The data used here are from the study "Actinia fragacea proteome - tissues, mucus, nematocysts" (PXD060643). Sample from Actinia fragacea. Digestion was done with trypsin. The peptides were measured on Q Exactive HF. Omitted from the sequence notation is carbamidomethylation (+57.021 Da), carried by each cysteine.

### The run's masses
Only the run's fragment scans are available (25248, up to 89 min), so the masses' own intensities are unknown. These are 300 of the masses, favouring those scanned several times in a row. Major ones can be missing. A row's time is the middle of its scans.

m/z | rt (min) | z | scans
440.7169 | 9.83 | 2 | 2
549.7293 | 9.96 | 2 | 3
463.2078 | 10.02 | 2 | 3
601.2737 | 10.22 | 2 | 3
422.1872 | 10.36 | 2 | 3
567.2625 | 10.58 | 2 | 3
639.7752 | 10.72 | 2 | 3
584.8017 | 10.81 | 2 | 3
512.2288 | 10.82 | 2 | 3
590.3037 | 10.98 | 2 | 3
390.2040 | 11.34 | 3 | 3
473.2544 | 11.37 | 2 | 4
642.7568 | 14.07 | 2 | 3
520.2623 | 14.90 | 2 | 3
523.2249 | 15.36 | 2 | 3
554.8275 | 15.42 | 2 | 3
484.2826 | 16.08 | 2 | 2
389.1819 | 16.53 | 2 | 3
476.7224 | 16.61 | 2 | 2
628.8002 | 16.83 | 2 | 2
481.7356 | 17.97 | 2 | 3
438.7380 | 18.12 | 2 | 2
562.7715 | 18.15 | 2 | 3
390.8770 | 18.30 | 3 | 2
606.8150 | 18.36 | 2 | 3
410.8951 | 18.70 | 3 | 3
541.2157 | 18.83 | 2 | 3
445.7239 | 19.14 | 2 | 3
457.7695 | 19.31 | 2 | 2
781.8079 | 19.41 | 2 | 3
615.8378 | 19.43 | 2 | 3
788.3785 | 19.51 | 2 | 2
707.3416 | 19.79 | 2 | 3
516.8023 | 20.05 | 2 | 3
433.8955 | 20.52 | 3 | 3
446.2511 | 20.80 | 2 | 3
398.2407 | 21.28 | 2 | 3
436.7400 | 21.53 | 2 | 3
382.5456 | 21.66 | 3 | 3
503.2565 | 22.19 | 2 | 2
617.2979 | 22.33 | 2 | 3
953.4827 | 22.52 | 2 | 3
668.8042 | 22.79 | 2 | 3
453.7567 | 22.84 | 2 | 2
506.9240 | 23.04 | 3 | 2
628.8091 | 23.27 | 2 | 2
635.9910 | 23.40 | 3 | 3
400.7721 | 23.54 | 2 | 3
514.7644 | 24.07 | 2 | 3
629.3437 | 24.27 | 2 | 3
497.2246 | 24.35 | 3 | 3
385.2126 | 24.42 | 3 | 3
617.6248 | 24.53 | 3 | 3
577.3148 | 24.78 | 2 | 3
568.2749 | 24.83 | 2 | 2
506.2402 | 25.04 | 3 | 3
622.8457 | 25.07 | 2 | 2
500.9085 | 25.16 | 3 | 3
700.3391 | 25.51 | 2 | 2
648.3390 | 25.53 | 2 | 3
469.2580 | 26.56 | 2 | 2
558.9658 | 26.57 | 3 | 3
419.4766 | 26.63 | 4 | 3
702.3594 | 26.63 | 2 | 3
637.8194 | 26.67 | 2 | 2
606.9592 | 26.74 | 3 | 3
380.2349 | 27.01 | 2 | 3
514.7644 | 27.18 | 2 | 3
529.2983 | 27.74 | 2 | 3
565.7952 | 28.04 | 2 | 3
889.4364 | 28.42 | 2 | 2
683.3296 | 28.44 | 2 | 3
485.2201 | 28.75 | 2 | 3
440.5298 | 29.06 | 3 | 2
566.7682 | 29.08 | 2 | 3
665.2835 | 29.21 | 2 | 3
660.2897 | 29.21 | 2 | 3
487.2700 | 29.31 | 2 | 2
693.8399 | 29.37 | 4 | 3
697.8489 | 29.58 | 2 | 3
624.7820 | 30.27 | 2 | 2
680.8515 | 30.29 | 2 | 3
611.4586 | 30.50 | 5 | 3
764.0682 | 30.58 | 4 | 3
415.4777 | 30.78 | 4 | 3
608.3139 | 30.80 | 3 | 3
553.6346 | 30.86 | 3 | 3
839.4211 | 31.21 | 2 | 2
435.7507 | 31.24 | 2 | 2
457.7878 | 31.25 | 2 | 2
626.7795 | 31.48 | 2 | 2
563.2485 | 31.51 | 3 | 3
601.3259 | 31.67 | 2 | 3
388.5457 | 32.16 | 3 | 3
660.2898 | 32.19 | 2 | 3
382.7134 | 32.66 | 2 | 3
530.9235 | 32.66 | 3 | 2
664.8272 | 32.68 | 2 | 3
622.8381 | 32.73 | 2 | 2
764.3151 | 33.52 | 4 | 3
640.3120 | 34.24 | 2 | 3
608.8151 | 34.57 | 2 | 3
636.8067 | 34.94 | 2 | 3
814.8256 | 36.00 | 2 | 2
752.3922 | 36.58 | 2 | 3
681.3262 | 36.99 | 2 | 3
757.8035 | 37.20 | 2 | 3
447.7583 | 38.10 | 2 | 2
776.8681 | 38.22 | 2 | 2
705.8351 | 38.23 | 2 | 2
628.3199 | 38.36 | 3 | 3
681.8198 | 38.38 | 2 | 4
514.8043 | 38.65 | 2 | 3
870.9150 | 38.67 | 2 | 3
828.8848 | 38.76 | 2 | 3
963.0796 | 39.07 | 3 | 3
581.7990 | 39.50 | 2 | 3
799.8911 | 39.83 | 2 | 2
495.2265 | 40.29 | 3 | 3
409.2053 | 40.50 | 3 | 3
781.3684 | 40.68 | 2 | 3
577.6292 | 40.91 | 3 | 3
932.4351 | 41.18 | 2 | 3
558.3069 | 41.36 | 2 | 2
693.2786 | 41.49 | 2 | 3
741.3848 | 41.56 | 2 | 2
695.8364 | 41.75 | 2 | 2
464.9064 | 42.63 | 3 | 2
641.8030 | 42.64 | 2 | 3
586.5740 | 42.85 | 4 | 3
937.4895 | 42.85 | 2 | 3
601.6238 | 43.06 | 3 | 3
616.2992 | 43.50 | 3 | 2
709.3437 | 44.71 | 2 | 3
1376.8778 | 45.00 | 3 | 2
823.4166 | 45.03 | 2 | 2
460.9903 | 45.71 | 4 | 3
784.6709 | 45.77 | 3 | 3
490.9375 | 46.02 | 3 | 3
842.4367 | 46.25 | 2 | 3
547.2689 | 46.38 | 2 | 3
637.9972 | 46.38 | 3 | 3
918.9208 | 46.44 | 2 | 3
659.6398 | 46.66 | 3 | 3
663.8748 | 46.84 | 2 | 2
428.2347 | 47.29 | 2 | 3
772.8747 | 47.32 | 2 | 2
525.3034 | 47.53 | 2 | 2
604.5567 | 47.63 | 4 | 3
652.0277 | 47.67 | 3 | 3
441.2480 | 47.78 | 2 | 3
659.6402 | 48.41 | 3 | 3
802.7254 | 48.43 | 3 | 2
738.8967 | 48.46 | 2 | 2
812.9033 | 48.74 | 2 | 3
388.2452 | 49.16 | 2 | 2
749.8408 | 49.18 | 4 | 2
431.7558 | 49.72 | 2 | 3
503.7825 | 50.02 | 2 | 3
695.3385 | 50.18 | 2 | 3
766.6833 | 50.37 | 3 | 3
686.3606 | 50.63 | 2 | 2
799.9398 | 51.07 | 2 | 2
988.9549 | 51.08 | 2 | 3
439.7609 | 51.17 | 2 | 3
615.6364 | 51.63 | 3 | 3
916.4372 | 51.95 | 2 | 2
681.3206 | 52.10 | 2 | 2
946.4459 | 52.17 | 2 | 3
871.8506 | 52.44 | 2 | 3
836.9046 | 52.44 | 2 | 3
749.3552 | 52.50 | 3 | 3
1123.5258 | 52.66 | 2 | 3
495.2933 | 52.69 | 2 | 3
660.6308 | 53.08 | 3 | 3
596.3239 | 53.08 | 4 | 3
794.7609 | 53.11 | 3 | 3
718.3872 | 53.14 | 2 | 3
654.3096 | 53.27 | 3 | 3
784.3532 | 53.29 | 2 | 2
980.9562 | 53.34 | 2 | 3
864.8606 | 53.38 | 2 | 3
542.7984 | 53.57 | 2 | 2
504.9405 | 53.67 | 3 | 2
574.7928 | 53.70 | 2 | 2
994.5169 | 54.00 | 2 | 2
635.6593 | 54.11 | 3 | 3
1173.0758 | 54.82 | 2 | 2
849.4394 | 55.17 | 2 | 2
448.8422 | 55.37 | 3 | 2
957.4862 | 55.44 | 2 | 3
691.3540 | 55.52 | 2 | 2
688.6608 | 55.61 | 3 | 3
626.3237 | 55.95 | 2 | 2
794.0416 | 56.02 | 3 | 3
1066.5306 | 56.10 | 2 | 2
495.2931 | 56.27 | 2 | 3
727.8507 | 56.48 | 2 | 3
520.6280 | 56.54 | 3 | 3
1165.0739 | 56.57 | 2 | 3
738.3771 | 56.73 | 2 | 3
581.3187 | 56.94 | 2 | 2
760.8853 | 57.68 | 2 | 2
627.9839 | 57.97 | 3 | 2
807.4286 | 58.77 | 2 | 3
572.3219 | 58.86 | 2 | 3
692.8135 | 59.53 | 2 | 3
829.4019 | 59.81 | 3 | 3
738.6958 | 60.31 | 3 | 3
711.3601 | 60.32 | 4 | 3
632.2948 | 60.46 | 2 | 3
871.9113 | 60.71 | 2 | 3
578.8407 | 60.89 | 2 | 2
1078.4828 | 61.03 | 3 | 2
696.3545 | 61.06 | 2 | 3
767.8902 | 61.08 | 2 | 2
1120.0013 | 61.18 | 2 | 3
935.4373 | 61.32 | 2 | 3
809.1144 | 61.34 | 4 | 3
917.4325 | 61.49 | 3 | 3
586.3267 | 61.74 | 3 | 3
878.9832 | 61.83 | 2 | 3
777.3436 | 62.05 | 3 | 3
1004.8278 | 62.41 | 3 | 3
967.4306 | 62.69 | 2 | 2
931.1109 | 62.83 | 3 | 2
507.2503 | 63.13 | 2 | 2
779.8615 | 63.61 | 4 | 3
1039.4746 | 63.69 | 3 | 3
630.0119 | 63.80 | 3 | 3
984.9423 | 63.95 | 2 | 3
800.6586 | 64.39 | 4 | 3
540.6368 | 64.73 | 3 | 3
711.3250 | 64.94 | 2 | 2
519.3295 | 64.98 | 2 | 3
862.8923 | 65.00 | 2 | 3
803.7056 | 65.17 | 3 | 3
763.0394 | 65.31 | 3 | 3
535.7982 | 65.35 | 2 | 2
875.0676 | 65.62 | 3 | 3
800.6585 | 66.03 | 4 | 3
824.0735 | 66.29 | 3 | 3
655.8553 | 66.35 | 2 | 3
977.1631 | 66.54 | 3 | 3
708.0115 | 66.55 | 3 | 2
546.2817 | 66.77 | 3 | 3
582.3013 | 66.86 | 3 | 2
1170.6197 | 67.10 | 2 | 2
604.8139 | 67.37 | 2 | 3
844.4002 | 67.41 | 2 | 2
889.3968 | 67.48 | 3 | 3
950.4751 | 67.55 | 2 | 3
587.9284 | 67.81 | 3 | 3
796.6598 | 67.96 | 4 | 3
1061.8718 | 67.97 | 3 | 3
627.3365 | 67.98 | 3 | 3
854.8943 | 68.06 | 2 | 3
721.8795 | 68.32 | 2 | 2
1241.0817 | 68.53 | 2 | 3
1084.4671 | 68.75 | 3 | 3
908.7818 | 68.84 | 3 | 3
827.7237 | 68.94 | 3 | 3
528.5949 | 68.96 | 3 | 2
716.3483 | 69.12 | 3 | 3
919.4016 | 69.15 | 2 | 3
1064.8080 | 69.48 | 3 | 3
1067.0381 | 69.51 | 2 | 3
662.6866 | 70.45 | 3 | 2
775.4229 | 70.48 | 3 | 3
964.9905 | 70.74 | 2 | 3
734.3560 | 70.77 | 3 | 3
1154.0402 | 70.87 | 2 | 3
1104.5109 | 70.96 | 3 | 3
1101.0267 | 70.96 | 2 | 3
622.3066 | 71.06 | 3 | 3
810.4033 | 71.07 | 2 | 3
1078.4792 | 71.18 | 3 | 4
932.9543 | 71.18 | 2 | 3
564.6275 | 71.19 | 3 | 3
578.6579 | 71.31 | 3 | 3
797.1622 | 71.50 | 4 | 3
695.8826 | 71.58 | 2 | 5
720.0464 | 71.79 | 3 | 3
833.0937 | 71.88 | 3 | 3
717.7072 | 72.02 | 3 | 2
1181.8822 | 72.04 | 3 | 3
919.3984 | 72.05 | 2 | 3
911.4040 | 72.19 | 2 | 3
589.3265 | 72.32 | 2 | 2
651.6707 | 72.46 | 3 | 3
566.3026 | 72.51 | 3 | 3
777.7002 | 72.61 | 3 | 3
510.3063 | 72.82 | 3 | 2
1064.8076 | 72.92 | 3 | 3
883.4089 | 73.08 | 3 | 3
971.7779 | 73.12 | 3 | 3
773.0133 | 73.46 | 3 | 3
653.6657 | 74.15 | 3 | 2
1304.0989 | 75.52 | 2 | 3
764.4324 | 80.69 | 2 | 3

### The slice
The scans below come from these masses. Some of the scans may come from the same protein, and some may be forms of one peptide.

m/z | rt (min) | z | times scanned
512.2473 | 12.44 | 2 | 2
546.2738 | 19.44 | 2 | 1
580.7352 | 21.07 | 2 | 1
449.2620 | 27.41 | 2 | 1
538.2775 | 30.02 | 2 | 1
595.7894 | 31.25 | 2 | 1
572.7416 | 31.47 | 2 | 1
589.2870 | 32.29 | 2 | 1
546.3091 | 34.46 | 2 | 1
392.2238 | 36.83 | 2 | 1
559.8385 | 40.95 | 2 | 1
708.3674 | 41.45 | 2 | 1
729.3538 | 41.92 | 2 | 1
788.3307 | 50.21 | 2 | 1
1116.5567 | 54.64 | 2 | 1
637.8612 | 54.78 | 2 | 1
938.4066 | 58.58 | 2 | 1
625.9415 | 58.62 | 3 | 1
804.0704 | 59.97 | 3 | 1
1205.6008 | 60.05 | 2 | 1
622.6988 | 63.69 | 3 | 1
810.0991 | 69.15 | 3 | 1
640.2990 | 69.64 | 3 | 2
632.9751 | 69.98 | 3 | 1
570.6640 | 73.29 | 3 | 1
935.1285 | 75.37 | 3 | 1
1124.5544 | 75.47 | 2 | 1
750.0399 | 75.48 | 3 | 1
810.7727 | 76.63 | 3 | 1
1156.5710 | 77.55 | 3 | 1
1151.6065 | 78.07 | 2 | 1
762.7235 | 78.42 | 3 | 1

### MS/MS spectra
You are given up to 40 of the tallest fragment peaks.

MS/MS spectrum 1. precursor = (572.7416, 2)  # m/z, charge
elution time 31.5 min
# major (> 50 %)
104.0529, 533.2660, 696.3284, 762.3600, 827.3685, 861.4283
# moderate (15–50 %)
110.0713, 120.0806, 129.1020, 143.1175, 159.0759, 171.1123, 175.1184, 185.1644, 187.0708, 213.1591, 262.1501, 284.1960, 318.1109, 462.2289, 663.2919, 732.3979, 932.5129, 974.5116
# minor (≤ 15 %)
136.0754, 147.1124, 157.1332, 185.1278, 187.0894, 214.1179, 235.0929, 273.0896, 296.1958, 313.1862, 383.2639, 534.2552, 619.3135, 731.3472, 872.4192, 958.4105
Leading candidate: DAMMYAAESR [high]
Protein: Clathrin heavy chain (LOC116303332, A0A6P8IR16, Actinia tenebrosa)
Peak annotations: 104.0529 Imm-M, 136.0754 Imm-Y, 159.0759 a2, 175.1184 y1, 187.0708 b2, 262.1501 y2, 318.1109 b3, 462.2289 y4, 533.2660 y5, 696.3284 y6, 827.3685 y7, 958.4105 y8
Probably mixed in: AVIVVEETER, charge 2, m/z 572.81; its peaks: 171.1123 b2, 284.1960 b3, 383.2639 b4, 663.2919 y5, 762.3600 y6, 861.4283 y7, 974.5116 y8

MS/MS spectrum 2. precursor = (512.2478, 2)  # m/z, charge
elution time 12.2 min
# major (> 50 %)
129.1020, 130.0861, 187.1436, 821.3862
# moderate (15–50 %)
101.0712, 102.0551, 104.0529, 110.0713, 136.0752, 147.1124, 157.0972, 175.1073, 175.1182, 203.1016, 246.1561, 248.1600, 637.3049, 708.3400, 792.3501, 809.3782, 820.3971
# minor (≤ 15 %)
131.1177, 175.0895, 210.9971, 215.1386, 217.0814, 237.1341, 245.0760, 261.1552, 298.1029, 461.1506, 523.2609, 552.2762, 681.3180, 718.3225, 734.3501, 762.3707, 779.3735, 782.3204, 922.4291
Leading candidate: TTSDEELTK [high]
Protein: Serine/threonine-protein kinase TBK1-like (LOC116301657, A0A6P8IIH9, Actinia tenebrosa)
Peak annotations: 102.0551 Imm-E, 129.1020 y1-18, 130.0861 y1-17, 147.1124 y1, 175.1073 a2, 203.1016 b2, 237.1341 y4-17^2, 248.1600 y2, 461.1506 int SDEE, 734.3501 y6, 821.3862 y7, 922.4291 y8

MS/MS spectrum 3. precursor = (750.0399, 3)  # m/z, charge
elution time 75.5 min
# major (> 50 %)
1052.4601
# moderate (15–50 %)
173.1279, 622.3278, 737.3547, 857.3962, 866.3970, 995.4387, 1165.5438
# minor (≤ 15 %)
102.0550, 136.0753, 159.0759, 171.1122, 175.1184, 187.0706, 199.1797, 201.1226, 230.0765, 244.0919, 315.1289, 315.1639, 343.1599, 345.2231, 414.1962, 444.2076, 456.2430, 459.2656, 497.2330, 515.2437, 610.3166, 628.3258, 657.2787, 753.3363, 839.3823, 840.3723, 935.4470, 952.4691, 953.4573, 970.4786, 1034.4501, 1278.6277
Leading candidate: SINEALNDLLIGEEDYNGLR [high]
Protein: Clathrin heavy chain (LOC116303332, A0A6P8IR16, Actinia tenebrosa)
Peak annotations: 102.0550 Imm-E, 136.0753 Imm-Y, 159.0759 int GE-28, 171.1122 int IG, 173.1279 a2, 175.1184 y1, 187.0706 int GE, 201.1226 b2, 230.0765 int ND, 244.0919 int NE, 315.1289 int NEA, 315.1639 b3, 343.1599 int LND, 345.2231 y3, 414.1962 int ALND, 444.2076 b4, 456.2430 int LNDL, 459.2656 y4, 497.2330 b5-18, 515.2437 b5, 610.3166 b6-18, 622.3278 y5, 628.3258 b6, 737.3547 y6, 839.3823 b8-18, 840.3723 b8-17, 857.3962 b8, 866.3970 y7, 952.4691 b9-18, 953.4573 b9-17, 970.4786 b9, 995.4387 y8, 1034.4501 y9-18, 1052.4601 y9, 1165.5438 y10, 1278.6277 y11

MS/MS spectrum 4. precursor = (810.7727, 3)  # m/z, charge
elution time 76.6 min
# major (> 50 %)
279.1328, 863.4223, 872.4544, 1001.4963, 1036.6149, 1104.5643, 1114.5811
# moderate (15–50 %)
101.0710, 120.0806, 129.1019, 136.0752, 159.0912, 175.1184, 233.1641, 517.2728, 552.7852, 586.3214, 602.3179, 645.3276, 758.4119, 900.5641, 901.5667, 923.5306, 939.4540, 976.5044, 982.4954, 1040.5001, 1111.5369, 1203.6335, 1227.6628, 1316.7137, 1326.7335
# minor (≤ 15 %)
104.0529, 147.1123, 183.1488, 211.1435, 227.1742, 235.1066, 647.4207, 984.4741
Leading candidate: KFDVNTSAIQVLIENIQNLDR [high]
Protein: Clathrin heavy chain (LOC116303332, A0A6P8IR16, Actinia tenebrosa)
Peak annotations: 101.0710 Imm-Q, 120.0806 Imm-F, 175.1184 y1, 227.1742 int LI, 517.2728 y4, 552.7852 b10^2, 602.3179 b11^2, 645.3276 y5, 758.4119 y6, 863.4223 b8, 872.4544 y7, 976.5044 b9, 984.4741 y8-17, 1001.4963 y8, 1104.5643 b10, 1114.5811 y9, 1203.6335 b11, 1227.6628 y10, 1316.7137 b12, 1326.7335 y11

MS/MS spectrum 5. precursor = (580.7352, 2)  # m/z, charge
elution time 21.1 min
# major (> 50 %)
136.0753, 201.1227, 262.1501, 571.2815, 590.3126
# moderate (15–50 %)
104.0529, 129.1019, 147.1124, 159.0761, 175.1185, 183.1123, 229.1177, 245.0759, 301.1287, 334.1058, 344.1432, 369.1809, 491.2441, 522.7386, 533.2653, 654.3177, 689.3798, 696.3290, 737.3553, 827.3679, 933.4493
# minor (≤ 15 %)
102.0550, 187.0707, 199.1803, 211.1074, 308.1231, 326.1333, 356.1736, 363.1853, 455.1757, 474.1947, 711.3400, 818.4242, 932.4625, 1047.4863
Compared with scan 1, this peptide measures about 15.99 Da heavier. The peaks in common include scan 1's b2, y1, y2, y5, y6 and y7. Shifted by that mass: scan 1's b3 to 334.1058.
Leading candidate: DAM(ox)MYAAESR [fairly high]
Protein: Clathrin heavy chain (LOC116303332, A0A6P8IR16, Actinia tenebrosa)
Peak annotations: 102.0550 Imm-E, 104.0529 Imm-M, 136.0753 Imm-Y, 159.0761 a2, 175.1185 y1, 187.0707 b2, 262.1501 y2, 334.1058 b3, 533.2653 y5, 696.3290 y6, 827.3679 y7

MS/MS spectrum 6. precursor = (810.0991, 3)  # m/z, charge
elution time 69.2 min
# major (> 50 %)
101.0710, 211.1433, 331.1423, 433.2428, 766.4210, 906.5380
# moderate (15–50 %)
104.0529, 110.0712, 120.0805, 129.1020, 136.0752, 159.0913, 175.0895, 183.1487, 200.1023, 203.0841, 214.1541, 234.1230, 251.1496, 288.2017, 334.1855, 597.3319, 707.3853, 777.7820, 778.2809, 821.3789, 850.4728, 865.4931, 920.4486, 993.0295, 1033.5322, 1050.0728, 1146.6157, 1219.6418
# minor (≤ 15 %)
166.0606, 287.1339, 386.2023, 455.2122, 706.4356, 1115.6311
Leading candidate: MAQISAQVVEQQHIVPVHPLGF [fairly high]
Protein: Very long-chain specific acyl-CoA dehydrogenase, mitochondrial (LOC116295518, A0A6P8HV19, Actinia tenebrosa)
Peak annotations: 101.0710 Imm-Q, 104.0529 Imm-M, 110.0712 Imm-H, 120.0805 Imm-F, 175.0895 a2, 203.0841 b2, 287.1339 int SAQ, 331.1423 b3, 334.1855 int PVH, 386.2023 int SAQV, 433.2428 y4, 766.4210 y7, 865.4931 y8, 993.0295 y18^2, 1115.6311 y10
Probably mixed in: DATWLLVSCQEGLK, charge 2, m/z 810.41; its peaks: 821.3789 y7, 920.4486 y8, 1033.5322 y9, 1146.6157 y10

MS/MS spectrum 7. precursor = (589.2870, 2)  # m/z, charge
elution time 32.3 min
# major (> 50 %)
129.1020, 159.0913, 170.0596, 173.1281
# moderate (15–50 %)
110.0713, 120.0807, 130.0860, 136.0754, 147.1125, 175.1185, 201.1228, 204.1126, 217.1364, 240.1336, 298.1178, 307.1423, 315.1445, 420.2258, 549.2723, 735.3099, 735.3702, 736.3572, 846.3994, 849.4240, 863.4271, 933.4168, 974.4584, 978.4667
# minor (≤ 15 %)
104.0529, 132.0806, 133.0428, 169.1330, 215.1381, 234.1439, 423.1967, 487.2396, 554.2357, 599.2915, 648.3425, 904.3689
Leading candidate: WQQSVELCK [high]
Protein: Clathrin heavy chain (LOC116303332, A0A6P8IR16, Actinia tenebrosa)
Peak annotations: 129.1020 y1-18, 130.0860 y1-17, 133.0428 Imm-C(cam), 147.1125 y1, 159.0913 Imm-W, 298.1178 b2-17, 307.1423 y2, 315.1445 b2, 420.2258 y3, 487.2396 y8-18^2, 549.2723 y4, 648.3425 y5, 735.3702 y6, 846.3994 y7-17, 863.4271 y7, 974.4584 y8-17

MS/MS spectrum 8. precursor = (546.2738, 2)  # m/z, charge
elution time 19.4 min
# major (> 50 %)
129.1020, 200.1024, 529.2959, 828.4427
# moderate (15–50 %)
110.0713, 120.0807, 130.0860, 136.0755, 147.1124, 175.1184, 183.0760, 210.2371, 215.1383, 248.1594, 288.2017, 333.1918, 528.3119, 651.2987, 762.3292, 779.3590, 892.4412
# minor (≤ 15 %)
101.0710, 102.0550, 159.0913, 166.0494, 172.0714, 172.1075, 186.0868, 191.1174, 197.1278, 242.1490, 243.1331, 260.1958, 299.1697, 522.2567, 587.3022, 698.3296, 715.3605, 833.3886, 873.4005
Leading candidate: AQLQEDM(ox)IK [high]
Protein: Clathrin heavy chain (LOC116303332, A0A6P8IR16, Actinia tenebrosa)
Peak annotations: 101.0710 Imm-Q, 102.0550 Imm-E, 129.1020 y1-18, 130.0860 y1-17, 147.1124 y1, 172.1075 a2, 183.0760 b2-17, 200.1024 b2, 260.1958 y2, 522.2567 y4, 587.3022 y5-64, 651.2987 y5, 715.3605 y6-64, 762.3292 y6-17, 779.3590 y6, 828.4427 y7-64, 892.4412 y7

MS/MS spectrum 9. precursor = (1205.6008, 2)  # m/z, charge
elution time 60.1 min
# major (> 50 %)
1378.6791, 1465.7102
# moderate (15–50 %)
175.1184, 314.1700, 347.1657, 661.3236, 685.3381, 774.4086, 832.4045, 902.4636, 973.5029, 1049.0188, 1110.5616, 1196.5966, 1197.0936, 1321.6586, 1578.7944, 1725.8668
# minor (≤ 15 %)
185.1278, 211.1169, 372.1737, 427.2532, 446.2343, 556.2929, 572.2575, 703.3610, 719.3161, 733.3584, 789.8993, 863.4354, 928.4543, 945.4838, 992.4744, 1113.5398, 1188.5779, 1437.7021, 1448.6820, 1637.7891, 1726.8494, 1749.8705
Leading candidate: LAELEEFISGPNHAQISQVGDR [high]
Protein: Clathrin heavy chain (LOC116303332, A0A6P8IR16, Actinia tenebrosa)
Peak annotations: 175.1184 y1, 185.1278 b2, 314.1700 b3, 347.1657 y3, 372.1737 int ELE, 427.2532 b4, 446.2343 y4, 556.2929 b5, 661.3236 y6, 685.3381 b6, 733.3584 y14^2, 774.4086 y7, 789.8993 y15^2, 832.4045 b7, 863.4354 y16^2, 902.4636 y8, 945.4838 b8, 973.5029 y9, 992.4744 y18^2, 1049.0188 y19^2, 1110.5616 y10, 1113.5398 y20^2, 1196.5966 parent-18^2, 1197.0936 parent-17^2, 1321.6586 y12, 1378.6791 y13, 1437.7021 b13, 1448.6820 y14-17, 1465.7102 y14, 1578.7944 y15, 1725.8668 y16, 1749.8705 b16

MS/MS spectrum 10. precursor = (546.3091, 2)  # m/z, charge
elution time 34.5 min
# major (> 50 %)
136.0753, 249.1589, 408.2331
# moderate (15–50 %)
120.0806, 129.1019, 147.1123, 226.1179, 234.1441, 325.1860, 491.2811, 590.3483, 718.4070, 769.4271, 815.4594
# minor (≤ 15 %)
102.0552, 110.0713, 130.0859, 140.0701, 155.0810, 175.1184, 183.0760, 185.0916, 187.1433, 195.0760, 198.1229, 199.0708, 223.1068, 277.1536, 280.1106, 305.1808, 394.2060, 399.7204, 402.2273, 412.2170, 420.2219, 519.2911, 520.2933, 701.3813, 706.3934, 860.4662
Leading candidate: YLPQVSVASK [high]
Protein: Very long-chain specific acyl-CoA dehydrogenase, mitochondrial (LOC116295518, A0A6P8HV19, Actinia tenebrosa)
Peak annotations: 129.1019 y1-18, 130.0859 y1-17, 136.0753 Imm-Y, 147.1123 y1, 198.1229 int PQ-28, 226.1179 int PQ, 234.1441 y2, 249.1589 a2, 277.1536 b2, 305.1808 y3, 325.1860 int PQV, 399.7204 y8-17^2, 408.2331 y8^2, 412.2170 int PQVS, 491.2811 y5, 590.3483 y6, 701.3813 y7-17, 718.4070 y7, 769.4271 b7-18, 815.4594 y8

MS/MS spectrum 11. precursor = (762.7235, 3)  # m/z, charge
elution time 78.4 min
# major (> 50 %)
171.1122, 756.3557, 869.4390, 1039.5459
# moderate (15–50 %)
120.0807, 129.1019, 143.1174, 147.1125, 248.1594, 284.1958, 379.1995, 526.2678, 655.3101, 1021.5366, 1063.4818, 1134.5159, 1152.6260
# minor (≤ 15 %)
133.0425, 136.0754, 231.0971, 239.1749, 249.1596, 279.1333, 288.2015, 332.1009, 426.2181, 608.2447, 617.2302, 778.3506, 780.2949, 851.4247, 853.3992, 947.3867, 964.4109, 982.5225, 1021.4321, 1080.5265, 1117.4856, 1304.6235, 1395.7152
Leading candidate: AVIYGNCIGDAIGLLTEFMTK [high]
Protein: Uncharacterized protein LOC116306837 (LOC116306837, A0A6P8IZ83, Actinia tenebrosa)
Peak annotations: 120.0807 Imm-F, 129.1019 y1-18, 133.0425 Imm-C(cam), 136.0754 Imm-Y, 143.1174 a2, 147.1125 y1, 171.1122 b2, 231.0971 int TE, 248.1594 y2, 284.1958 b3, 332.1009 int GNC, 379.1995 y3, 426.2181 y7-18^2, 526.2678 y4, 655.3101 y5, 756.3557 y6, 778.3506 b7, 851.4247 y7-18, 869.4390 y7, 982.5225 y8, 1021.5366 y9-18, 1039.5459 y9, 1063.4818 b10, 1117.4856 b11-17, 1134.5159 b11, 1152.6260 y10, 1304.6235 b13, 1395.7152 y13

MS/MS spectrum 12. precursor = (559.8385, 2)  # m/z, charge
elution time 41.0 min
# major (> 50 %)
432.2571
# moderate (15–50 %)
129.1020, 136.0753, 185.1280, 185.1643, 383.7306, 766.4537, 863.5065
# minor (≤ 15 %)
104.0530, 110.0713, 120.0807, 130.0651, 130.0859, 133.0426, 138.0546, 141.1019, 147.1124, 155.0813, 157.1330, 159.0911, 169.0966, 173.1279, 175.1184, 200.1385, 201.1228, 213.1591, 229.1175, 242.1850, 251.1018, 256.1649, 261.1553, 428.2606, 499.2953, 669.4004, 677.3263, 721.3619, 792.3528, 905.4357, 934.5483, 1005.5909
Leading candidate: IAAPPGLAGPVR [high]
Protein: Small nuclear ribonucleoprotein-associated protein (LOC116299554, A0A6P8I669, Actinia tenebrosa)
Peak annotations: 141.1019 int AP-28, 155.0813 int PG, 157.1330 a2, 169.0966 int AP, 175.1184 y1, 185.1280 b2, 256.1649 b3, 383.7306 y8^2, 428.2606 y4, 432.2571 y9^2, 499.2953 y5, 669.4004 y7, 766.4537 y8, 863.5065 y9, 934.5483 y10

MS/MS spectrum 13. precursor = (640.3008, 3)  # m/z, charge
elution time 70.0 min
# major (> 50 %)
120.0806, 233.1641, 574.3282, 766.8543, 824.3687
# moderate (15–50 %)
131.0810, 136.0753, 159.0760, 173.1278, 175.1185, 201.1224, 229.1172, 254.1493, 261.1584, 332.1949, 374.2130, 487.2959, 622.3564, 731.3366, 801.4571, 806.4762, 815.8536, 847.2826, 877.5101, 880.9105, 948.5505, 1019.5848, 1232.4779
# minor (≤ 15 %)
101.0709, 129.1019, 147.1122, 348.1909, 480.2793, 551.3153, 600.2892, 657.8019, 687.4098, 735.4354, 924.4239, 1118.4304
Leading candidate: ASIDAFDNFDNISLAQR + a sodium ion in place of a proton (+21.982 Da) (site open) [fairly high]
Protein: Clathrin heavy chain (LOC116303332, A0A6P8IR16, Actinia tenebrosa)
Peak annotations: 101.0709 Imm-Q, 120.0806 Imm-F, 131.0810 a2, 159.0760 b2, 173.1278 int SI-28, 175.1185 y1, 201.1224 int SI, 229.1172 int ID, 254.1493 b3-18, 374.2130 y3, 487.2959 y4, 574.3282 y5, 657.8019 y11^2, 687.4098 y6, 731.3366 y12^2, 766.8543 y13^2, 801.4571 y7, 815.8536 y14-17^2, 824.3687 y14^2, 880.9105 y15^2, 924.4239 y16^2, 1118.4304 b10, 1232.4779 b11

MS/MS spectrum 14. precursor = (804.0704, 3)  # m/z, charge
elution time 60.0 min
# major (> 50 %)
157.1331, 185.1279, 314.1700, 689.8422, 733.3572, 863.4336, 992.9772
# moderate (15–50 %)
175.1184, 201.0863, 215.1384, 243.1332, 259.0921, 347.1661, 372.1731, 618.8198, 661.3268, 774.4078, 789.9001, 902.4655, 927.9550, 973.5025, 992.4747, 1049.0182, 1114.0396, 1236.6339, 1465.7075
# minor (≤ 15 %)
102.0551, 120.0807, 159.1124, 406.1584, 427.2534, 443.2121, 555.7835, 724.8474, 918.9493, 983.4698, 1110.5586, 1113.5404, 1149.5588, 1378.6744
The same neutral mass as scan 9, in a different charge state and at about the same time. The peaks in common include that scan's y13, y14, y14^2, y15^2, y16^2, y18^2, y19^2 and y20^2.
Leading candidate: LAELEEFISGPNHAQISQVGDR [high]
Protein: Clathrin heavy chain (LOC116303332, A0A6P8IR16, Actinia tenebrosa)
Peak annotations: 102.0551 Imm-E, 120.0807 Imm-F, 157.1331 a2, 175.1184 y1, 185.1279 b2, 201.0863 int AE, 215.1384 int EL-28, 243.1332 int EL, 259.0921 int EE, 314.1700 b3, 347.1661 y3, 372.1731 int ELE, 406.1584 int EEF, 427.2534 b4, 443.2121 int AELE, 555.7835 y10^2, 661.3268 y6, 689.8422 y13^2, 724.8474 y14-17^2, 733.3572 y14^2, 774.4078 y7, 789.9001 y15^2, 863.4336 y16^2, 902.4655 y8, 918.9493 b17^2, 927.9550 y17^2, 973.5025 y9, 983.4698 y18-18^2, 992.4747 y18^2, 992.9772 y18^2 iso1, 1049.0182 y19^2, 1110.5586 y10, 1113.5404 y20^2, 1114.0396 y20^2 iso1, 1378.6744 y13, 1465.7075 y14

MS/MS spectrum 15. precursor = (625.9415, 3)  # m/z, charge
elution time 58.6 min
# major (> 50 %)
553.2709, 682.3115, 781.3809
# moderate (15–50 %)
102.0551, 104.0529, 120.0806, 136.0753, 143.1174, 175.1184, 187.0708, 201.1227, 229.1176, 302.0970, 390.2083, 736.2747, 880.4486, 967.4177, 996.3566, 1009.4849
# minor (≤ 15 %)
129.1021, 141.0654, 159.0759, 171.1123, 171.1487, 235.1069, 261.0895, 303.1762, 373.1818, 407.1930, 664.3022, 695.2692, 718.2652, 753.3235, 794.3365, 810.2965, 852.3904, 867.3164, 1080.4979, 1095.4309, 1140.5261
Leading candidate: ADDPSSYMEVVEYSQR [high]
Protein: Clathrin heavy chain (LOC116303332, A0A6P8IR16, Actinia tenebrosa)
Peak annotations: 102.0551 Imm-E, 104.0529 Imm-M, 136.0753 Imm-Y, 159.0759 a2, 175.1184 y1, 187.0708 b2, 201.1227 int EV-28, 229.1176 int EV, 261.0895 int ME, 302.0970 b3, 303.1762 y2, 373.1818 y3-17, 390.2083 y3, 553.2709 y4, 664.3022 y5-18, 682.3115 y5, 695.2692 int PSSYME, 718.2652 b7-18, 736.2747 b7, 781.3809 y6, 867.3164 b8, 880.4486 y7, 996.3566 b9, 1009.4849 y8, 1095.4309 b10, 1140.5261 y9

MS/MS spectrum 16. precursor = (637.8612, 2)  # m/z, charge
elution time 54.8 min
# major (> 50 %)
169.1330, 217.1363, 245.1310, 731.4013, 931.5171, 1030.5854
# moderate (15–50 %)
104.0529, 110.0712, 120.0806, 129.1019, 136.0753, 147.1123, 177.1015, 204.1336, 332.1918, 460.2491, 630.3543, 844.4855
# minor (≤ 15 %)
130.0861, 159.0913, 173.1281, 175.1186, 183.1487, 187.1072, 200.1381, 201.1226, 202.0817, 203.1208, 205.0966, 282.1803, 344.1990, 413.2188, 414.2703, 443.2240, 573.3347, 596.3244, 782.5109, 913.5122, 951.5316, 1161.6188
Leading candidate: LMVSLTGLQGAGK [high]
Protein: Very long-chain specific acyl-CoA dehydrogenase, mitochondrial (LOC116295518, A0A6P8HV19, Actinia tenebrosa)
Peak annotations: 104.0529 Imm-M, 129.1019 y1-18, 130.0861 y1-17, 147.1123 y1, 173.1281 int SL-28, 187.1072 y2-17, 201.1226 int SL, 204.1336 y2, 217.1363 a2, 245.1310 b2, 332.1918 y4, 344.1990 b3, 413.2188 b4-18, 443.2240 y5-17, 460.2491 y5, 573.3347 y6, 630.3543 y7, 731.4013 y8, 844.4855 y9, 913.5122 y10-18, 931.5171 y10, 1030.5854 y11, 1161.6188 y12

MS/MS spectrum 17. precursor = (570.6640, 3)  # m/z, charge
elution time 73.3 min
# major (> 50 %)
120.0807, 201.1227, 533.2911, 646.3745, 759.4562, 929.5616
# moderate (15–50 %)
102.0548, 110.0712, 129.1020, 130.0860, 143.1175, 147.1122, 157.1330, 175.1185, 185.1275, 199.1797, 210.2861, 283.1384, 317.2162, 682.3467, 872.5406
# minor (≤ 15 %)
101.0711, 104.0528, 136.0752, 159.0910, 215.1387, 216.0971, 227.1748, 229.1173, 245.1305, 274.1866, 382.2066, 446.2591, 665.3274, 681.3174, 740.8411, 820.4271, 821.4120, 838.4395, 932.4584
Leading candidate: ALTNPANVGLLLSEGIK [high]
Protein: Very long-chain specific acyl-CoA dehydrogenase, mitochondrial (LOC116295518, A0A6P8HV19, Actinia tenebrosa)
Peak annotations: 102.0548 Imm-E, 129.1020 y1-18, 130.0860 y1-17, 147.1122 y1, 157.1330 a2, 185.1275 b2, 199.1797 int LL-28, 201.1227 int LS, 215.1387 int LT, 216.0971 int TN, 227.1748 int LL, 283.1384 int NPA, 317.2162 y3, 382.2066 b4-18, 446.2591 y4, 533.2911 y5, 646.3745 y6, 665.3274 b7-17, 682.3467 b7, 759.4562 y7, 820.4271 b9-18, 821.4120 b9-17, 838.4395 b9, 872.5406 y8, 929.5616 y9

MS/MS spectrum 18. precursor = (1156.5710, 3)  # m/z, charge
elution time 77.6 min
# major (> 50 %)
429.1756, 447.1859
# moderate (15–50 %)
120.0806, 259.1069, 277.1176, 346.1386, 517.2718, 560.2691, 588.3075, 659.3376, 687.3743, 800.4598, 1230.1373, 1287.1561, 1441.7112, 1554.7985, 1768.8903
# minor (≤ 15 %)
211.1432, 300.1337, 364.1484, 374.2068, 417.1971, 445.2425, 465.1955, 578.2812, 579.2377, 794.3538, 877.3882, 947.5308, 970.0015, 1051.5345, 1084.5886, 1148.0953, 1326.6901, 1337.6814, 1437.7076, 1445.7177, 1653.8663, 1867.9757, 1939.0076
Leading candidate: (ac)-SFSTLDTTNFPLYAVDVLDQNHFLVAGGGGAAK [high]
Protein: Prolactin regulatory element-binding protein-like (LOC116294733, A0A6P8HPC6, Actinia tenebrosa)
Peak annotations: 120.0806 Imm-F, 211.1432 int PL, 259.1069 b2-18, 277.1176 b2, 346.1386 b3-18, 364.1484 b3, 374.2068 int PLY, 417.1971 int STLD, 445.2425 int PLYA, 447.1859 b4-18, 465.1955 b4, 517.2718 y7, 560.2691 b5-18, 578.2812 b5, 588.3075 y8, 659.3376 int PLYAVD, 687.3743 y9, 794.3538 b7, 800.4598 y10, 877.3882 b8-18, 947.5308 y11, 970.0015 y20^2, 1051.5345 y21^2, 1084.5886 y12, 1148.0953 y23-17^2, 1230.1373 y24^2, 1287.1561 y25^2, 1326.6901 y14, 1337.6814 y26^2, 1441.7112 y15, 1445.7177 y28^2, 1554.7985 y16, 1653.8663 y17, 1768.8903 y18, 1867.9757 y19, 1939.0076 y20

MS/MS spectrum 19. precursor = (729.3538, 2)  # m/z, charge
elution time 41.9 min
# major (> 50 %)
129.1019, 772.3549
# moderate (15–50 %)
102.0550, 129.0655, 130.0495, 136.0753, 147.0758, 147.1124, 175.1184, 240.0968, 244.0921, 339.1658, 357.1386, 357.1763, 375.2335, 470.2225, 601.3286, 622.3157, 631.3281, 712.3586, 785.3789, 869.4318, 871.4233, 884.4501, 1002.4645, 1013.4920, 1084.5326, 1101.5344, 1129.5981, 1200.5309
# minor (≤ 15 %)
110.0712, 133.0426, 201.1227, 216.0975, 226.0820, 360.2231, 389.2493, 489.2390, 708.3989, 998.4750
Leading candidate: ASNTAEVYFDNVK [fairly high]
Protein: Very long-chain specific acyl-CoA dehydrogenase, mitochondrial (LOC116295518, A0A6P8HV19, Actinia tenebrosa)
Peak annotations: 102.0550 Imm-E, 129.1019 y1-18, 136.0753 Imm-Y, 147.1124 y1, 357.1386 b4-17, 360.2231 y3, 622.3157 y5, 785.3789 y6, 884.4501 y7, 1013.4920 y8, 1084.5326 y9

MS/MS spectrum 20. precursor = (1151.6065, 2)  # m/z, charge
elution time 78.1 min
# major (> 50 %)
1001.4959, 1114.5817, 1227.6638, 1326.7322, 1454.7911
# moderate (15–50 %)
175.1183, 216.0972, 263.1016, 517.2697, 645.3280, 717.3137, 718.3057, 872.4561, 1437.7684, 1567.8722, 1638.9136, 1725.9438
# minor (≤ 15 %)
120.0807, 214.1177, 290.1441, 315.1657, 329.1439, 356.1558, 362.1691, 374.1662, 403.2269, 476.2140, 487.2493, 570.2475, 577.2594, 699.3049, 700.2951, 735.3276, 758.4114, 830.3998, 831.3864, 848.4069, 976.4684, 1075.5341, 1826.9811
Compared with scan 4, this peptide measures about 128.10 Da lighter. Recurring here: that scan's y4, y5, y6, y7, y8, y9, y10 and y11. Moved by the same mass: scan 4's b8 to 735.3276 (b7 here), b9 to 848.4069 (b8 here), b10 to 976.4684 (b9 here), b11 to 1075.5341 (b10 here).
Leading candidate: FDVNTSAIQVLIENIQNLDR [high]
Protein: Clathrin heavy chain (LOC116303332, A0A6P8IR16, Actinia tenebrosa)
Peak annotations: 120.0807 Imm-F, 175.1183 y1, 214.1177 int VN, 216.0972 int NT, 263.1016 b2, 290.1441 y2, 315.1657 int VNT, 329.1439 int DVN, 362.1691 b3, 374.1662 int NTSA, 403.2269 y3, 476.2140 b4, 517.2697 y4, 577.2594 b5, 645.3280 y5, 717.3137 b7-18, 718.3057 b7-17, 735.3276 b7, 758.4114 y6, 830.3998 b8-18, 831.3864 b8-17, 848.4069 b8, 872.4561 y7, 976.4684 b9, 1001.4959 y8, 1075.5341 b10, 1114.5817 y9, 1227.6638 y10, 1326.7322 y11, 1437.7684 y12-17, 1454.7911 y12, 1567.8722 y13, 1638.9136 y14, 1725.9438 y15, 1826.9811 y16

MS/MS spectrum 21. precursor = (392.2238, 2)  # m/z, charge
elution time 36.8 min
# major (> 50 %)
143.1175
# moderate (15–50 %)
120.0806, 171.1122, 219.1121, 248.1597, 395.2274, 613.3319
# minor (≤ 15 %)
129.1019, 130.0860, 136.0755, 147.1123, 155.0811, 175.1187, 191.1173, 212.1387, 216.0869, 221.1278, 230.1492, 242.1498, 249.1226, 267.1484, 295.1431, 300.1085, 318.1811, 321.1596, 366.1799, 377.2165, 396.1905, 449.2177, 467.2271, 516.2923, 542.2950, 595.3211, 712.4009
Leading candidate: AVAFFTK [high]
Protein: Clathrin heavy chain (LOC116303332, A0A6P8IR16, Actinia tenebrosa)
Peak annotations: 120.0806 Imm-F, 129.1019 y1-18, 130.0860 y1-17, 143.1175 a2, 147.1123 y1, 171.1122 b2, 191.1173 int AF-28, 219.1121 int AF, 221.1278 int FT-28, 230.1492 y2-18, 242.1498 b3, 248.1597 y2, 249.1226 int FT, 267.1484 int FF-28, 295.1431 int FF, 318.1811 int VAF, 366.1799 int AFF, 377.2165 y3-18, 395.2274 y3, 396.1905 int FFT, 467.2271 int AFFT, 542.2950 y4, 595.3211 y5-18, 613.3319 y5, 712.4009 y6

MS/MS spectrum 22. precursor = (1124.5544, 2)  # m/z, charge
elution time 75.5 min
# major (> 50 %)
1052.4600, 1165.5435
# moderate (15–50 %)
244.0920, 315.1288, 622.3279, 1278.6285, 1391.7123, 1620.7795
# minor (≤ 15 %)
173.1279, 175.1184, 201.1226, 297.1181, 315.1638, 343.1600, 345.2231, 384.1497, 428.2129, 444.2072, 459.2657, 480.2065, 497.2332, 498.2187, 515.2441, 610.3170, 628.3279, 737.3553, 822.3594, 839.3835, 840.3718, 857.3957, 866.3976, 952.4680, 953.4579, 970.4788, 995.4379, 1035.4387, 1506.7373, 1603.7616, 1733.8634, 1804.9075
Same neutral mass as scan 3, at another charge and at about the same time. Recurring here: scan 3's y4, y5, y6, y7, y8, y9, y10 and y11.
Leading candidate: SINEALNDLLIGEEDYNGLR [high]
Protein: Clathrin heavy chain (LOC116303332, A0A6P8IR16, Actinia tenebrosa)
Peak annotations: 173.1279 a2, 175.1184 y1, 201.1226 b2, 244.0920 int NE, 297.1181 int NEA-18, 315.1288 int NEA, 315.1638 b3, 343.1600 int LND, 345.2231 y3, 428.2129 int INEA, 444.2072 b4, 459.2657 y4, 497.2332 b5-18, 498.2187 b5-17, 515.2441 b5, 610.3170 b6-18, 622.3279 y5, 628.3279 b6, 737.3553 y6, 839.3835 b8-18, 840.3718 b8-17, 857.3957 b8, 866.3976 y7, 952.4680 b9-18, 953.4579 b9-17, 970.4788 b9, 995.4379 y8, 1035.4387 y9-17, 1052.4600 y9, 1165.5435 y10, 1278.6285 y11, 1391.7123 y12, 1506.7373 y13, 1603.7616 y14-17, 1620.7795 y14, 1733.8634 y15, 1804.9075 y16

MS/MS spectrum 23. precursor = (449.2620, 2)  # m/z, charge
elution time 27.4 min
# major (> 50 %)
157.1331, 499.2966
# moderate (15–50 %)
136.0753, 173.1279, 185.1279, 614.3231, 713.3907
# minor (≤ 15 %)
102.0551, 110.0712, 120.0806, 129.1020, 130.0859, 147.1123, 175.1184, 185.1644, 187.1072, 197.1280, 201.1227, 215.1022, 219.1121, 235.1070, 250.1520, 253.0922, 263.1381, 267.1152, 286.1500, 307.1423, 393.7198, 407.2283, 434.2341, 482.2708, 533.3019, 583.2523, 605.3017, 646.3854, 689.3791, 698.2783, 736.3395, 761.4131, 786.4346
Leading candidate: ALVDPVQR [high]
Protein: Very long-chain specific acyl-CoA dehydrogenase, mitochondrial (LOC116295518, A0A6P8HV19, Actinia tenebrosa)
Peak annotations: 157.1331 a2, 175.1184 y1, 185.1279 b2, 187.1072 int VD-28, 197.1280 int PV, 215.1022 int VD, 250.1520 y4^2, 286.1500 y2-17, 482.2708 y4-17, 499.2966 y4, 614.3231 y5, 713.3907 y6

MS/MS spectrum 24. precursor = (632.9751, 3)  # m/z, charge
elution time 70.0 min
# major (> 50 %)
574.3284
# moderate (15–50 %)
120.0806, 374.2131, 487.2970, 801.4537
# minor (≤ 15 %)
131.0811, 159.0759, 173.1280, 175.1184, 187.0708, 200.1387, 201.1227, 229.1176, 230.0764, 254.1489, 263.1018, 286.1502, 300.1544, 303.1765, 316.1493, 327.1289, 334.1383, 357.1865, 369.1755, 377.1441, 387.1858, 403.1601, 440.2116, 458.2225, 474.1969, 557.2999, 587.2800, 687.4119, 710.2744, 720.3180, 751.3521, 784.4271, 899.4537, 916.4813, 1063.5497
Relative to scan 13, the neutral mass is about 21.98 Da lighter. The peaks in common include scan 13's b2, y1, y3, y4, y5, y6 and y7.
Leading candidate: ASIDAFDNFDNISLAQR [high]
Protein: Clathrin heavy chain (LOC116303332, A0A6P8IR16, Actinia tenebrosa)
Peak annotations: 120.0806 Imm-F, 131.0811 a2, 159.0759 b2, 173.1280 int SI-28, 175.1184 y1, 187.0708 int DA, 201.1227 int SI, 229.1176 int ID, 230.0764 int DN, 254.1489 b3-18, 263.1018 int FD, 286.1502 y2-17, 300.1544 int IDA, 303.1765 y2, 316.1493 int SID, 334.1383 int DAF, 357.1865 y3-17, 369.1755 b4-18, 374.2131 y3, 377.1441 int FDN, 387.1858 b4, 440.2116 b5-18, 458.2225 b5, 487.2970 y4, 557.2999 y5-17, 574.3284 y5, 587.2800 b6-18, 687.4119 y6, 720.3180 b7, 784.4271 y7-17, 801.4537 y7, 899.4537 y8-17, 916.4813 y8, 1063.5497 y9

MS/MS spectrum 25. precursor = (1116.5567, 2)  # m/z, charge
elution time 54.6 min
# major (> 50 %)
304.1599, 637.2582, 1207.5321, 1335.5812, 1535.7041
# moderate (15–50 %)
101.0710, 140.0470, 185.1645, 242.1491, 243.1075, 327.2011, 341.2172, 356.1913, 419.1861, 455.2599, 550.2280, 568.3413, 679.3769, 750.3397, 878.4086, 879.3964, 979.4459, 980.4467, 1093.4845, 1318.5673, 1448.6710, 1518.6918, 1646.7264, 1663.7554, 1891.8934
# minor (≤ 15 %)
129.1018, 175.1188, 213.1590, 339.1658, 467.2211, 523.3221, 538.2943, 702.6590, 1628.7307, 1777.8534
Leading candidate: VLQNLQSLQDNTQLSMDER [fairly high]
Protein: Very long-chain specific acyl-CoA dehydrogenase, mitochondrial (LOC116295518, A0A6P8HV19, Actinia tenebrosa)
Peak annotations: 101.0710 Imm-Q, 175.1188 y1, 185.1645 a2, 213.1590 b2, 242.1491 int LQ, 243.1075 int QN, 304.1599 y2, 341.2172 b3, 356.1913 int LQN, 419.1861 y3, 455.2599 b4, 550.2280 y4, 568.3413 b5, 637.2582 y5, 679.3769 b6-17, 750.3397 y6, 878.4086 y7, 979.4459 y8, 1093.4845 y9, 1318.5673 y11-18, 1518.6918 y13-18, 1646.7264 y14-18, 1777.8534 y15, 1891.8934 y16

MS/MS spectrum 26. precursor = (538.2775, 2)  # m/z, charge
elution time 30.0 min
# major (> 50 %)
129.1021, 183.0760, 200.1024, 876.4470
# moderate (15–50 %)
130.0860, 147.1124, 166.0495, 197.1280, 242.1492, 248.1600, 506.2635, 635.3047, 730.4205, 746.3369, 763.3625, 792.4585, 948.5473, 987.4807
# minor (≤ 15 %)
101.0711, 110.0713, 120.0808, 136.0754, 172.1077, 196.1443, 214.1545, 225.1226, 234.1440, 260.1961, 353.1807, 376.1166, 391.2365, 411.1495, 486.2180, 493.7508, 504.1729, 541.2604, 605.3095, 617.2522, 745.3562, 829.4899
Against scan 8, this peptide measures about 15.99 Da lighter. The peaks in common include scan 8's b2, y1 and y2. Shifted by that mass: that scan's y4 to 506.2635, y5 to 635.3047, y6 to 763.3625, y7 to 876.4470.
Leading candidate: AQLQEDMIK [high]
Protein: Clathrin heavy chain (LOC116303332, A0A6P8IR16, Actinia tenebrosa)
Peak annotations: 101.0711 Imm-Q, 129.1021 y1-18, 130.0860 y1-17, 147.1124 y1, 172.1077 a2, 183.0760 b2-17, 200.1024 b2, 214.1545 int QL-28, 242.1492 int QL, 260.1961 y2, 376.1166 int EDM, 391.2365 y3, 486.2180 int LQED, 493.7508 y8-18^2, 504.1729 int QEDM, 506.2635 y4, 635.3047 y5, 745.3562 y6-18, 746.3369 y6-17, 763.3625 y6, 876.4470 y7, 987.4807 y8-17
Probably mixed in: KGVAINFVTK, charge 2, m/z 538.83; its peaks: 248.1600 y2, 730.4205 b7, 792.4585 y7, 829.4899 b8, 948.5473 y9

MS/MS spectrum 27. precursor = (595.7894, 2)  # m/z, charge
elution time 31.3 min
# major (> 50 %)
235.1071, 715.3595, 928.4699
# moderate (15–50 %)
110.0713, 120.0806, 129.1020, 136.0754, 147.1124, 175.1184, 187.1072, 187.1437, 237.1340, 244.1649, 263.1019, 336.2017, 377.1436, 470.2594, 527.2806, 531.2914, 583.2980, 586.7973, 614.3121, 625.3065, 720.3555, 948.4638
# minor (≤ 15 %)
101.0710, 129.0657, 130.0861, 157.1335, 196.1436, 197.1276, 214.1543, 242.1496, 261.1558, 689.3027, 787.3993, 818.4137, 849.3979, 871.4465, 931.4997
Leading candidate: DFGGVTSGPPEK [high]
Protein: Very long-chain specific acyl-CoA dehydrogenase, mitochondrial (LOC116295518, A0A6P8HV19, Actinia tenebrosa)
Peak annotations: 120.0806 Imm-F, 129.1020 y1-18, 130.0861 y1-17, 147.1124 y1, 235.1071 a2, 263.1019 b2, 377.1436 b4, 470.2594 y4, 527.2806 y5, 614.3121 y6, 715.3595 y7, 871.4465 y9, 928.4699 y10

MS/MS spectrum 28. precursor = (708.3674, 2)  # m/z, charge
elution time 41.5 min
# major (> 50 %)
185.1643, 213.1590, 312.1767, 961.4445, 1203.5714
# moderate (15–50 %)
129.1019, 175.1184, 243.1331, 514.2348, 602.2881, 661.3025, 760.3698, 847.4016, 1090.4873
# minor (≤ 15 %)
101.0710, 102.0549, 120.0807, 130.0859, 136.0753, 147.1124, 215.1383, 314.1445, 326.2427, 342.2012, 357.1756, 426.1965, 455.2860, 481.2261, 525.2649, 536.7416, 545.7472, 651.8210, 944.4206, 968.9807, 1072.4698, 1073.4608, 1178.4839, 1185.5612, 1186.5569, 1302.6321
Leading candidate: IVLENSVFSDHR [high]
Protein: Clathrin heavy chain (LOC116303332, A0A6P8IR16, Actinia tenebrosa)
Peak annotations: 102.0549 Imm-E, 120.0807 Imm-F, 175.1184 y1, 185.1643 a2, 213.1590 b2, 215.1383 int LE-28, 243.1331 int LE, 312.1767 y2, 326.2427 b3, 342.2012 int VLE, 357.1756 int LEN, 455.2860 b4, 481.2261 y8^2, 514.2348 y4, 536.7416 y9-18^2, 545.7472 y9^2, 602.2881 y10^2, 651.8210 y11^2, 661.3025 y5, 760.3698 y6, 847.4016 y7, 944.4206 y8-17, 961.4445 y8, 1072.4698 y9-18, 1073.4608 y9-17, 1090.4873 y9, 1185.5612 y10-18, 1203.5714 y10, 1302.6321 y11

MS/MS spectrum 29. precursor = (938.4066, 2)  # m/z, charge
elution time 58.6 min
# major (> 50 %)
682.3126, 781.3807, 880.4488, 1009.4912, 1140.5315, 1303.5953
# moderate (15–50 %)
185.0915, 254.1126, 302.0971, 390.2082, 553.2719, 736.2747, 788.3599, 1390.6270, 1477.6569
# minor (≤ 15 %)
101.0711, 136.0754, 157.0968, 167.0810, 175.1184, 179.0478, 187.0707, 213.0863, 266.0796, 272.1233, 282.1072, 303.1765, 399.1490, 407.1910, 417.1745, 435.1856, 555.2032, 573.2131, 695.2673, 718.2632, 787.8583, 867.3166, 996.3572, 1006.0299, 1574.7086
Same neutral mass as scan 15, in a different charge state and at about the same time. The peaks in common include scan 15's y2, y3, y4, y5, y6, y7, y8 and y9.
Leading candidate: ADDPSSYMEVVEYSQR [high]
Protein: Clathrin heavy chain (LOC116303332, A0A6P8IR16, Actinia tenebrosa)
Peak annotations: 101.0711 Imm-Q, 136.0754 Imm-Y, 157.0968 int PS-28, 167.0810 int PS-18, 175.1184 y1, 185.0915 int PS, 187.0707 b2, 213.0863 int DP, 254.1126 int PSS-18, 272.1233 int PSS, 302.0971 b3, 303.1765 y2, 390.2082 y3, 399.1490 b4, 435.1856 int PSSY, 553.2719 y4, 555.2032 b6-18, 573.2131 b6, 682.3126 y5, 695.2673 int PSSYME, 718.2632 b7-18, 736.2747 b7, 781.3807 y6, 787.8583 y13^2, 788.3599 y13^2 iso1, 867.3166 b8, 880.4488 y7, 996.3572 b9, 1009.4912 y8, 1140.5315 y9, 1303.5953 y10, 1390.6270 y11, 1477.6569 y12, 1574.7086 y13

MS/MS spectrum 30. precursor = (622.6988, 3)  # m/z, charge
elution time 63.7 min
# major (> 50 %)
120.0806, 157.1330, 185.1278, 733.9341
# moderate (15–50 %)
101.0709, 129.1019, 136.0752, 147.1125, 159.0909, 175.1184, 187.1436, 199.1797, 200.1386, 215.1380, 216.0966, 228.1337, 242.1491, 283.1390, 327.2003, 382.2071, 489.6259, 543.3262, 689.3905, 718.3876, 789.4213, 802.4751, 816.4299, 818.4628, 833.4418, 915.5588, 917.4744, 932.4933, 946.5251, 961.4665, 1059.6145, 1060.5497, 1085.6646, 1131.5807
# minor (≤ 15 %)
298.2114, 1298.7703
Against scan 17, the neutral mass is about 156.10 Da heavier. The peaks in common include scan 17's b2. Moved by the same mass: scan 17's y5 to 689.3905 (y6 here), y6 to 802.4751 (y7 here), y7 to 915.5588 (y8 here), y9 to 1085.6646 (y10 here).
Leading candidate: ALTNPANVGLLLSEGIKR [fairly high]
Protein: Very long-chain specific acyl-CoA dehydrogenase, mitochondrial (LOC116295518, A0A6P8HV19, Actinia tenebrosa)
Peak annotations: 157.1330 a2, 175.1184 y1, 185.1278 b2, 187.1436 int LT-28, 200.1386 y3-17^2, 215.1380 int LT, 216.0966 int TN, 283.1390 int NPA, 382.2071 b4-18, 689.3905 y6, 733.9341 y14^2, 802.4751 y7, 915.5588 y8, 1085.6646 y10, 1298.7703 y12

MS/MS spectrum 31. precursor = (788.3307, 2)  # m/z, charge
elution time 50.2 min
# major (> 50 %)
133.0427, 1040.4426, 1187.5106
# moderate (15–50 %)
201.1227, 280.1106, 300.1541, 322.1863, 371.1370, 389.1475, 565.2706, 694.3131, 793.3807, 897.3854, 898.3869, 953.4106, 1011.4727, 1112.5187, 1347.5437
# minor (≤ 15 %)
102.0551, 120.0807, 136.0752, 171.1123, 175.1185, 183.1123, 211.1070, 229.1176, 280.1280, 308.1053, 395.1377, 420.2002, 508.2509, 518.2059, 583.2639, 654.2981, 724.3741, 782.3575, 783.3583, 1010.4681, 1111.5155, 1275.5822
Leading candidate: EVCFSCVEGGEFR [high]
Protein: Clathrin heavy chain (LOC116303332, A0A6P8IR16, Actinia tenebrosa)
Peak annotations: 102.0551 a1, 120.0807 Imm-F, 133.0427 Imm-C(cam), 175.1185 y1, 201.1227 a2, 211.1070 b2-18, 229.1176 b2, 280.1106 int CF-28, 308.1053 int CF, 322.1863 y2, 371.1370 b3-18, 389.1475 b3, 395.1377 int CFS, 508.2509 y4, 518.2059 b4-18, 565.2706 y5, 694.3131 y6, 793.3807 y7, 953.4106 y8, 1040.4426 y9, 1187.5106 y10, 1347.5437 y11
Probably mixed in: LGEYTIDQAYGGMR, charge 2, m/z 787.37; its peaks: 171.1123 b2, 300.1541 b3, 420.2002 y4, 583.2639 y5, 654.2981 y6, 782.3575 y7, 897.3854 y8, 1010.4681 y9, 1111.5155 y10

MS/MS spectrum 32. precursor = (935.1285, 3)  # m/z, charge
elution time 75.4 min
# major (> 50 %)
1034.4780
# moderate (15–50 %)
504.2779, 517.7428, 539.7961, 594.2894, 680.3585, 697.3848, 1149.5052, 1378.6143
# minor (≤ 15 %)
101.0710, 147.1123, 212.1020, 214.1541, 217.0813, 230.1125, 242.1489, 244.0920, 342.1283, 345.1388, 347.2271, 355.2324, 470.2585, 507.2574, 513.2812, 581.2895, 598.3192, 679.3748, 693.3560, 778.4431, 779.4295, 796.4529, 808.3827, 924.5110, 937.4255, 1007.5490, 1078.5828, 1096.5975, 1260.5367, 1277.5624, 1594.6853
Leading candidate: QLIDQVVQTALSETQDPEDVSCTVK [high]
Protein: Clathrin heavy chain (LOC116303332, A0A6P8IR16, Actinia tenebrosa)
Peak annotations: 101.0710 a1, 147.1123 y1, 212.1020 int QT-18, 214.1541 a2, 217.0813 int SE, 230.1125 int QT, 242.1489 b2, 244.0920 int DQ, 342.1283 int DPE, 345.1388 int TQD, 347.2271 y3, 355.2324 b3, 470.2585 b4, 507.2574 y4, 517.7428 y9^2, 581.2895 b5-17, 594.2894 y5, 598.3192 b5, 679.3748 b6-18, 680.3585 b6-17, 693.3560 y6, 697.3848 b6, 778.4431 b7-18, 779.4295 b7-17, 796.4529 b7, 808.3827 y7, 924.5110 b8, 937.4255 y8, 1007.5490 b9-18, 1034.4780 y9, 1078.5828 b10-18, 1096.5975 b10, 1149.5052 y10, 1260.5367 y11-17, 1277.5624 y11, 1378.6143 y12, 1594.6853 y14

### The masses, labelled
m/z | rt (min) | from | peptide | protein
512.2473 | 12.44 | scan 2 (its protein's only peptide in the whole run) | TTSDEELTK | Serine/threonine-protein kinase TBK1-like (A0A6P8IIH9) (rests on one peptide)
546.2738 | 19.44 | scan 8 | AQLQEDM(ox)IK | Clathrin heavy chain (A0A6P8IR16)
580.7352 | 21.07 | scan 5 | DAM(ox)MYAAESR | Clathrin heavy chain (A0A6P8IR16)
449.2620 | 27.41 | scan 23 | ALVDPVQR | Very long-chain specific acyl-CoA dehydrogenase, mitochondrial (A0A6P8HV19)
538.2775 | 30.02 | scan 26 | AQLQEDMIK | Clathrin heavy chain (A0A6P8IR16)
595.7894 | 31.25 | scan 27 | DFGGVTSGPPEK | Very long-chain specific acyl-CoA dehydrogenase, mitochondrial (A0A6P8HV19)
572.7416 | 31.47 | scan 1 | DAMMYAAESR | Clathrin heavy chain (A0A6P8IR16)
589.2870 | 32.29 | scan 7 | WQQSVELCK | Clathrin heavy chain (A0A6P8IR16)
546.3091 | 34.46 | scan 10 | YLPQVSVASK | Very long-chain specific acyl-CoA dehydrogenase, mitochondrial (A0A6P8HV19)
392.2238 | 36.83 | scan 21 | AVAFFTK | Clathrin heavy chain (A0A6P8IR16)
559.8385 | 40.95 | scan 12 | IAAPPGLAGPVR | Small nuclear ribonucleoprotein-associated protein (A0A6P8I669)
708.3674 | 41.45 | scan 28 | IVLENSVFSDHR | Clathrin heavy chain (A0A6P8IR16)
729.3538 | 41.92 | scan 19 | ASNTAEVYFDNVK | Very long-chain specific acyl-CoA dehydrogenase, mitochondrial (A0A6P8HV19)
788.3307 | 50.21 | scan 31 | EVCFSCVEGGEFR | Clathrin heavy chain (A0A6P8IR16)
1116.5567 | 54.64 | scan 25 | VLQNLQSLQDNTQLSMDER | Very long-chain specific acyl-CoA dehydrogenase, mitochondrial (A0A6P8HV19)
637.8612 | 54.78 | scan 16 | LMVSLTGLQGAGK | Very long-chain specific acyl-CoA dehydrogenase, mitochondrial (A0A6P8HV19)
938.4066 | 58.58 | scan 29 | ADDPSSYMEVVEYSQR | Clathrin heavy chain (A0A6P8IR16)
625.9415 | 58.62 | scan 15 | ADDPSSYMEVVEYSQR | Clathrin heavy chain (A0A6P8IR16)
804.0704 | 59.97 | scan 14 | LAELEEFISGPNHAQISQVGDR | Clathrin heavy chain (A0A6P8IR16)
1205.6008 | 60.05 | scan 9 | LAELEEFISGPNHAQISQVGDR | Clathrin heavy chain (A0A6P8IR16)
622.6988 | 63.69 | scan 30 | ALTNPANVGLLLSEGIKR | Very long-chain specific acyl-CoA dehydrogenase, mitochondrial (A0A6P8HV19)
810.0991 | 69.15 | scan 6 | MAQISAQVVEQQHIVPVHPLGF | Very long-chain specific acyl-CoA dehydrogenase, mitochondrial (A0A6P8HV19)
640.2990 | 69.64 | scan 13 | ASIDAFDNFDNISLAQR with a sodium ion in place of a proton (+21.982 Da) (unlocalised) | Clathrin heavy chain (A0A6P8IR16)
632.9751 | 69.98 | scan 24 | ASIDAFDNFDNISLAQR | Clathrin heavy chain (A0A6P8IR16)
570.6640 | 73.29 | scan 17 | ALTNPANVGLLLSEGIK | Very long-chain specific acyl-CoA dehydrogenase, mitochondrial (A0A6P8HV19)
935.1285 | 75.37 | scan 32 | QLIDQVVQTALSETQDPEDVSCTVK | Clathrin heavy chain (A0A6P8IR16)
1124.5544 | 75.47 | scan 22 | SINEALNDLLIGEEDYNGLR | Clathrin heavy chain (A0A6P8IR16)
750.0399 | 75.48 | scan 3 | SINEALNDLLIGEEDYNGLR | Clathrin heavy chain (A0A6P8IR16)
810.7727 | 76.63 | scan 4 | KFDVNTSAIQVLIENIQNLDR | Clathrin heavy chain (A0A6P8IR16)
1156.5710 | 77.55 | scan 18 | (ac)-SFSTLDTTNFPLYAVDVLDQNHFLVAGGGGAAK | Prolactin regulatory element-binding protein-like (A0A6P8HPC6)
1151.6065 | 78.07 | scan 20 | FDVNTSAIQVLIENIQNLDR | Clathrin heavy chain (A0A6P8IR16)
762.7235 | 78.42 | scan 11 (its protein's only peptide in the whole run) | AVIYGNCIGDAIGLLTEFMTK | Uncharacterized protein LOC116306837 (A0A6P8IZ83) (rests on one peptide)

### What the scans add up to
- Scans 1, 3, 4, 5, 7, 8, 9, 13, 14, 15, 20, 21, 22, 24, 26, 28, 29, 31 and 32: 13 peptides of Clathrin heavy chain (LOC116303332, A0A6P8IR16, Actinia tenebrosa). These scans cover residues 970-994, 1012-1023, 1075-1095, 1115-1123, 1132-1147, 1184-1205, 1256-1268, 1436-1442, 1463-1499, 1522-1530 and 1537-1546 of its 1675 residues.
- Scans 6, 10, 16, 17, 19, 23, 25, 27 and 30: 9 peptides of Very long-chain specific acyl-CoA dehydrogenase, mitochondrial (LOC116295518, A0A6P8HV19, Actinia tenebrosa). These scans cover residues 86-93, 183-192, 269-280, 286-298, 452-464, 472-489 and 595-635 of its 635 residues.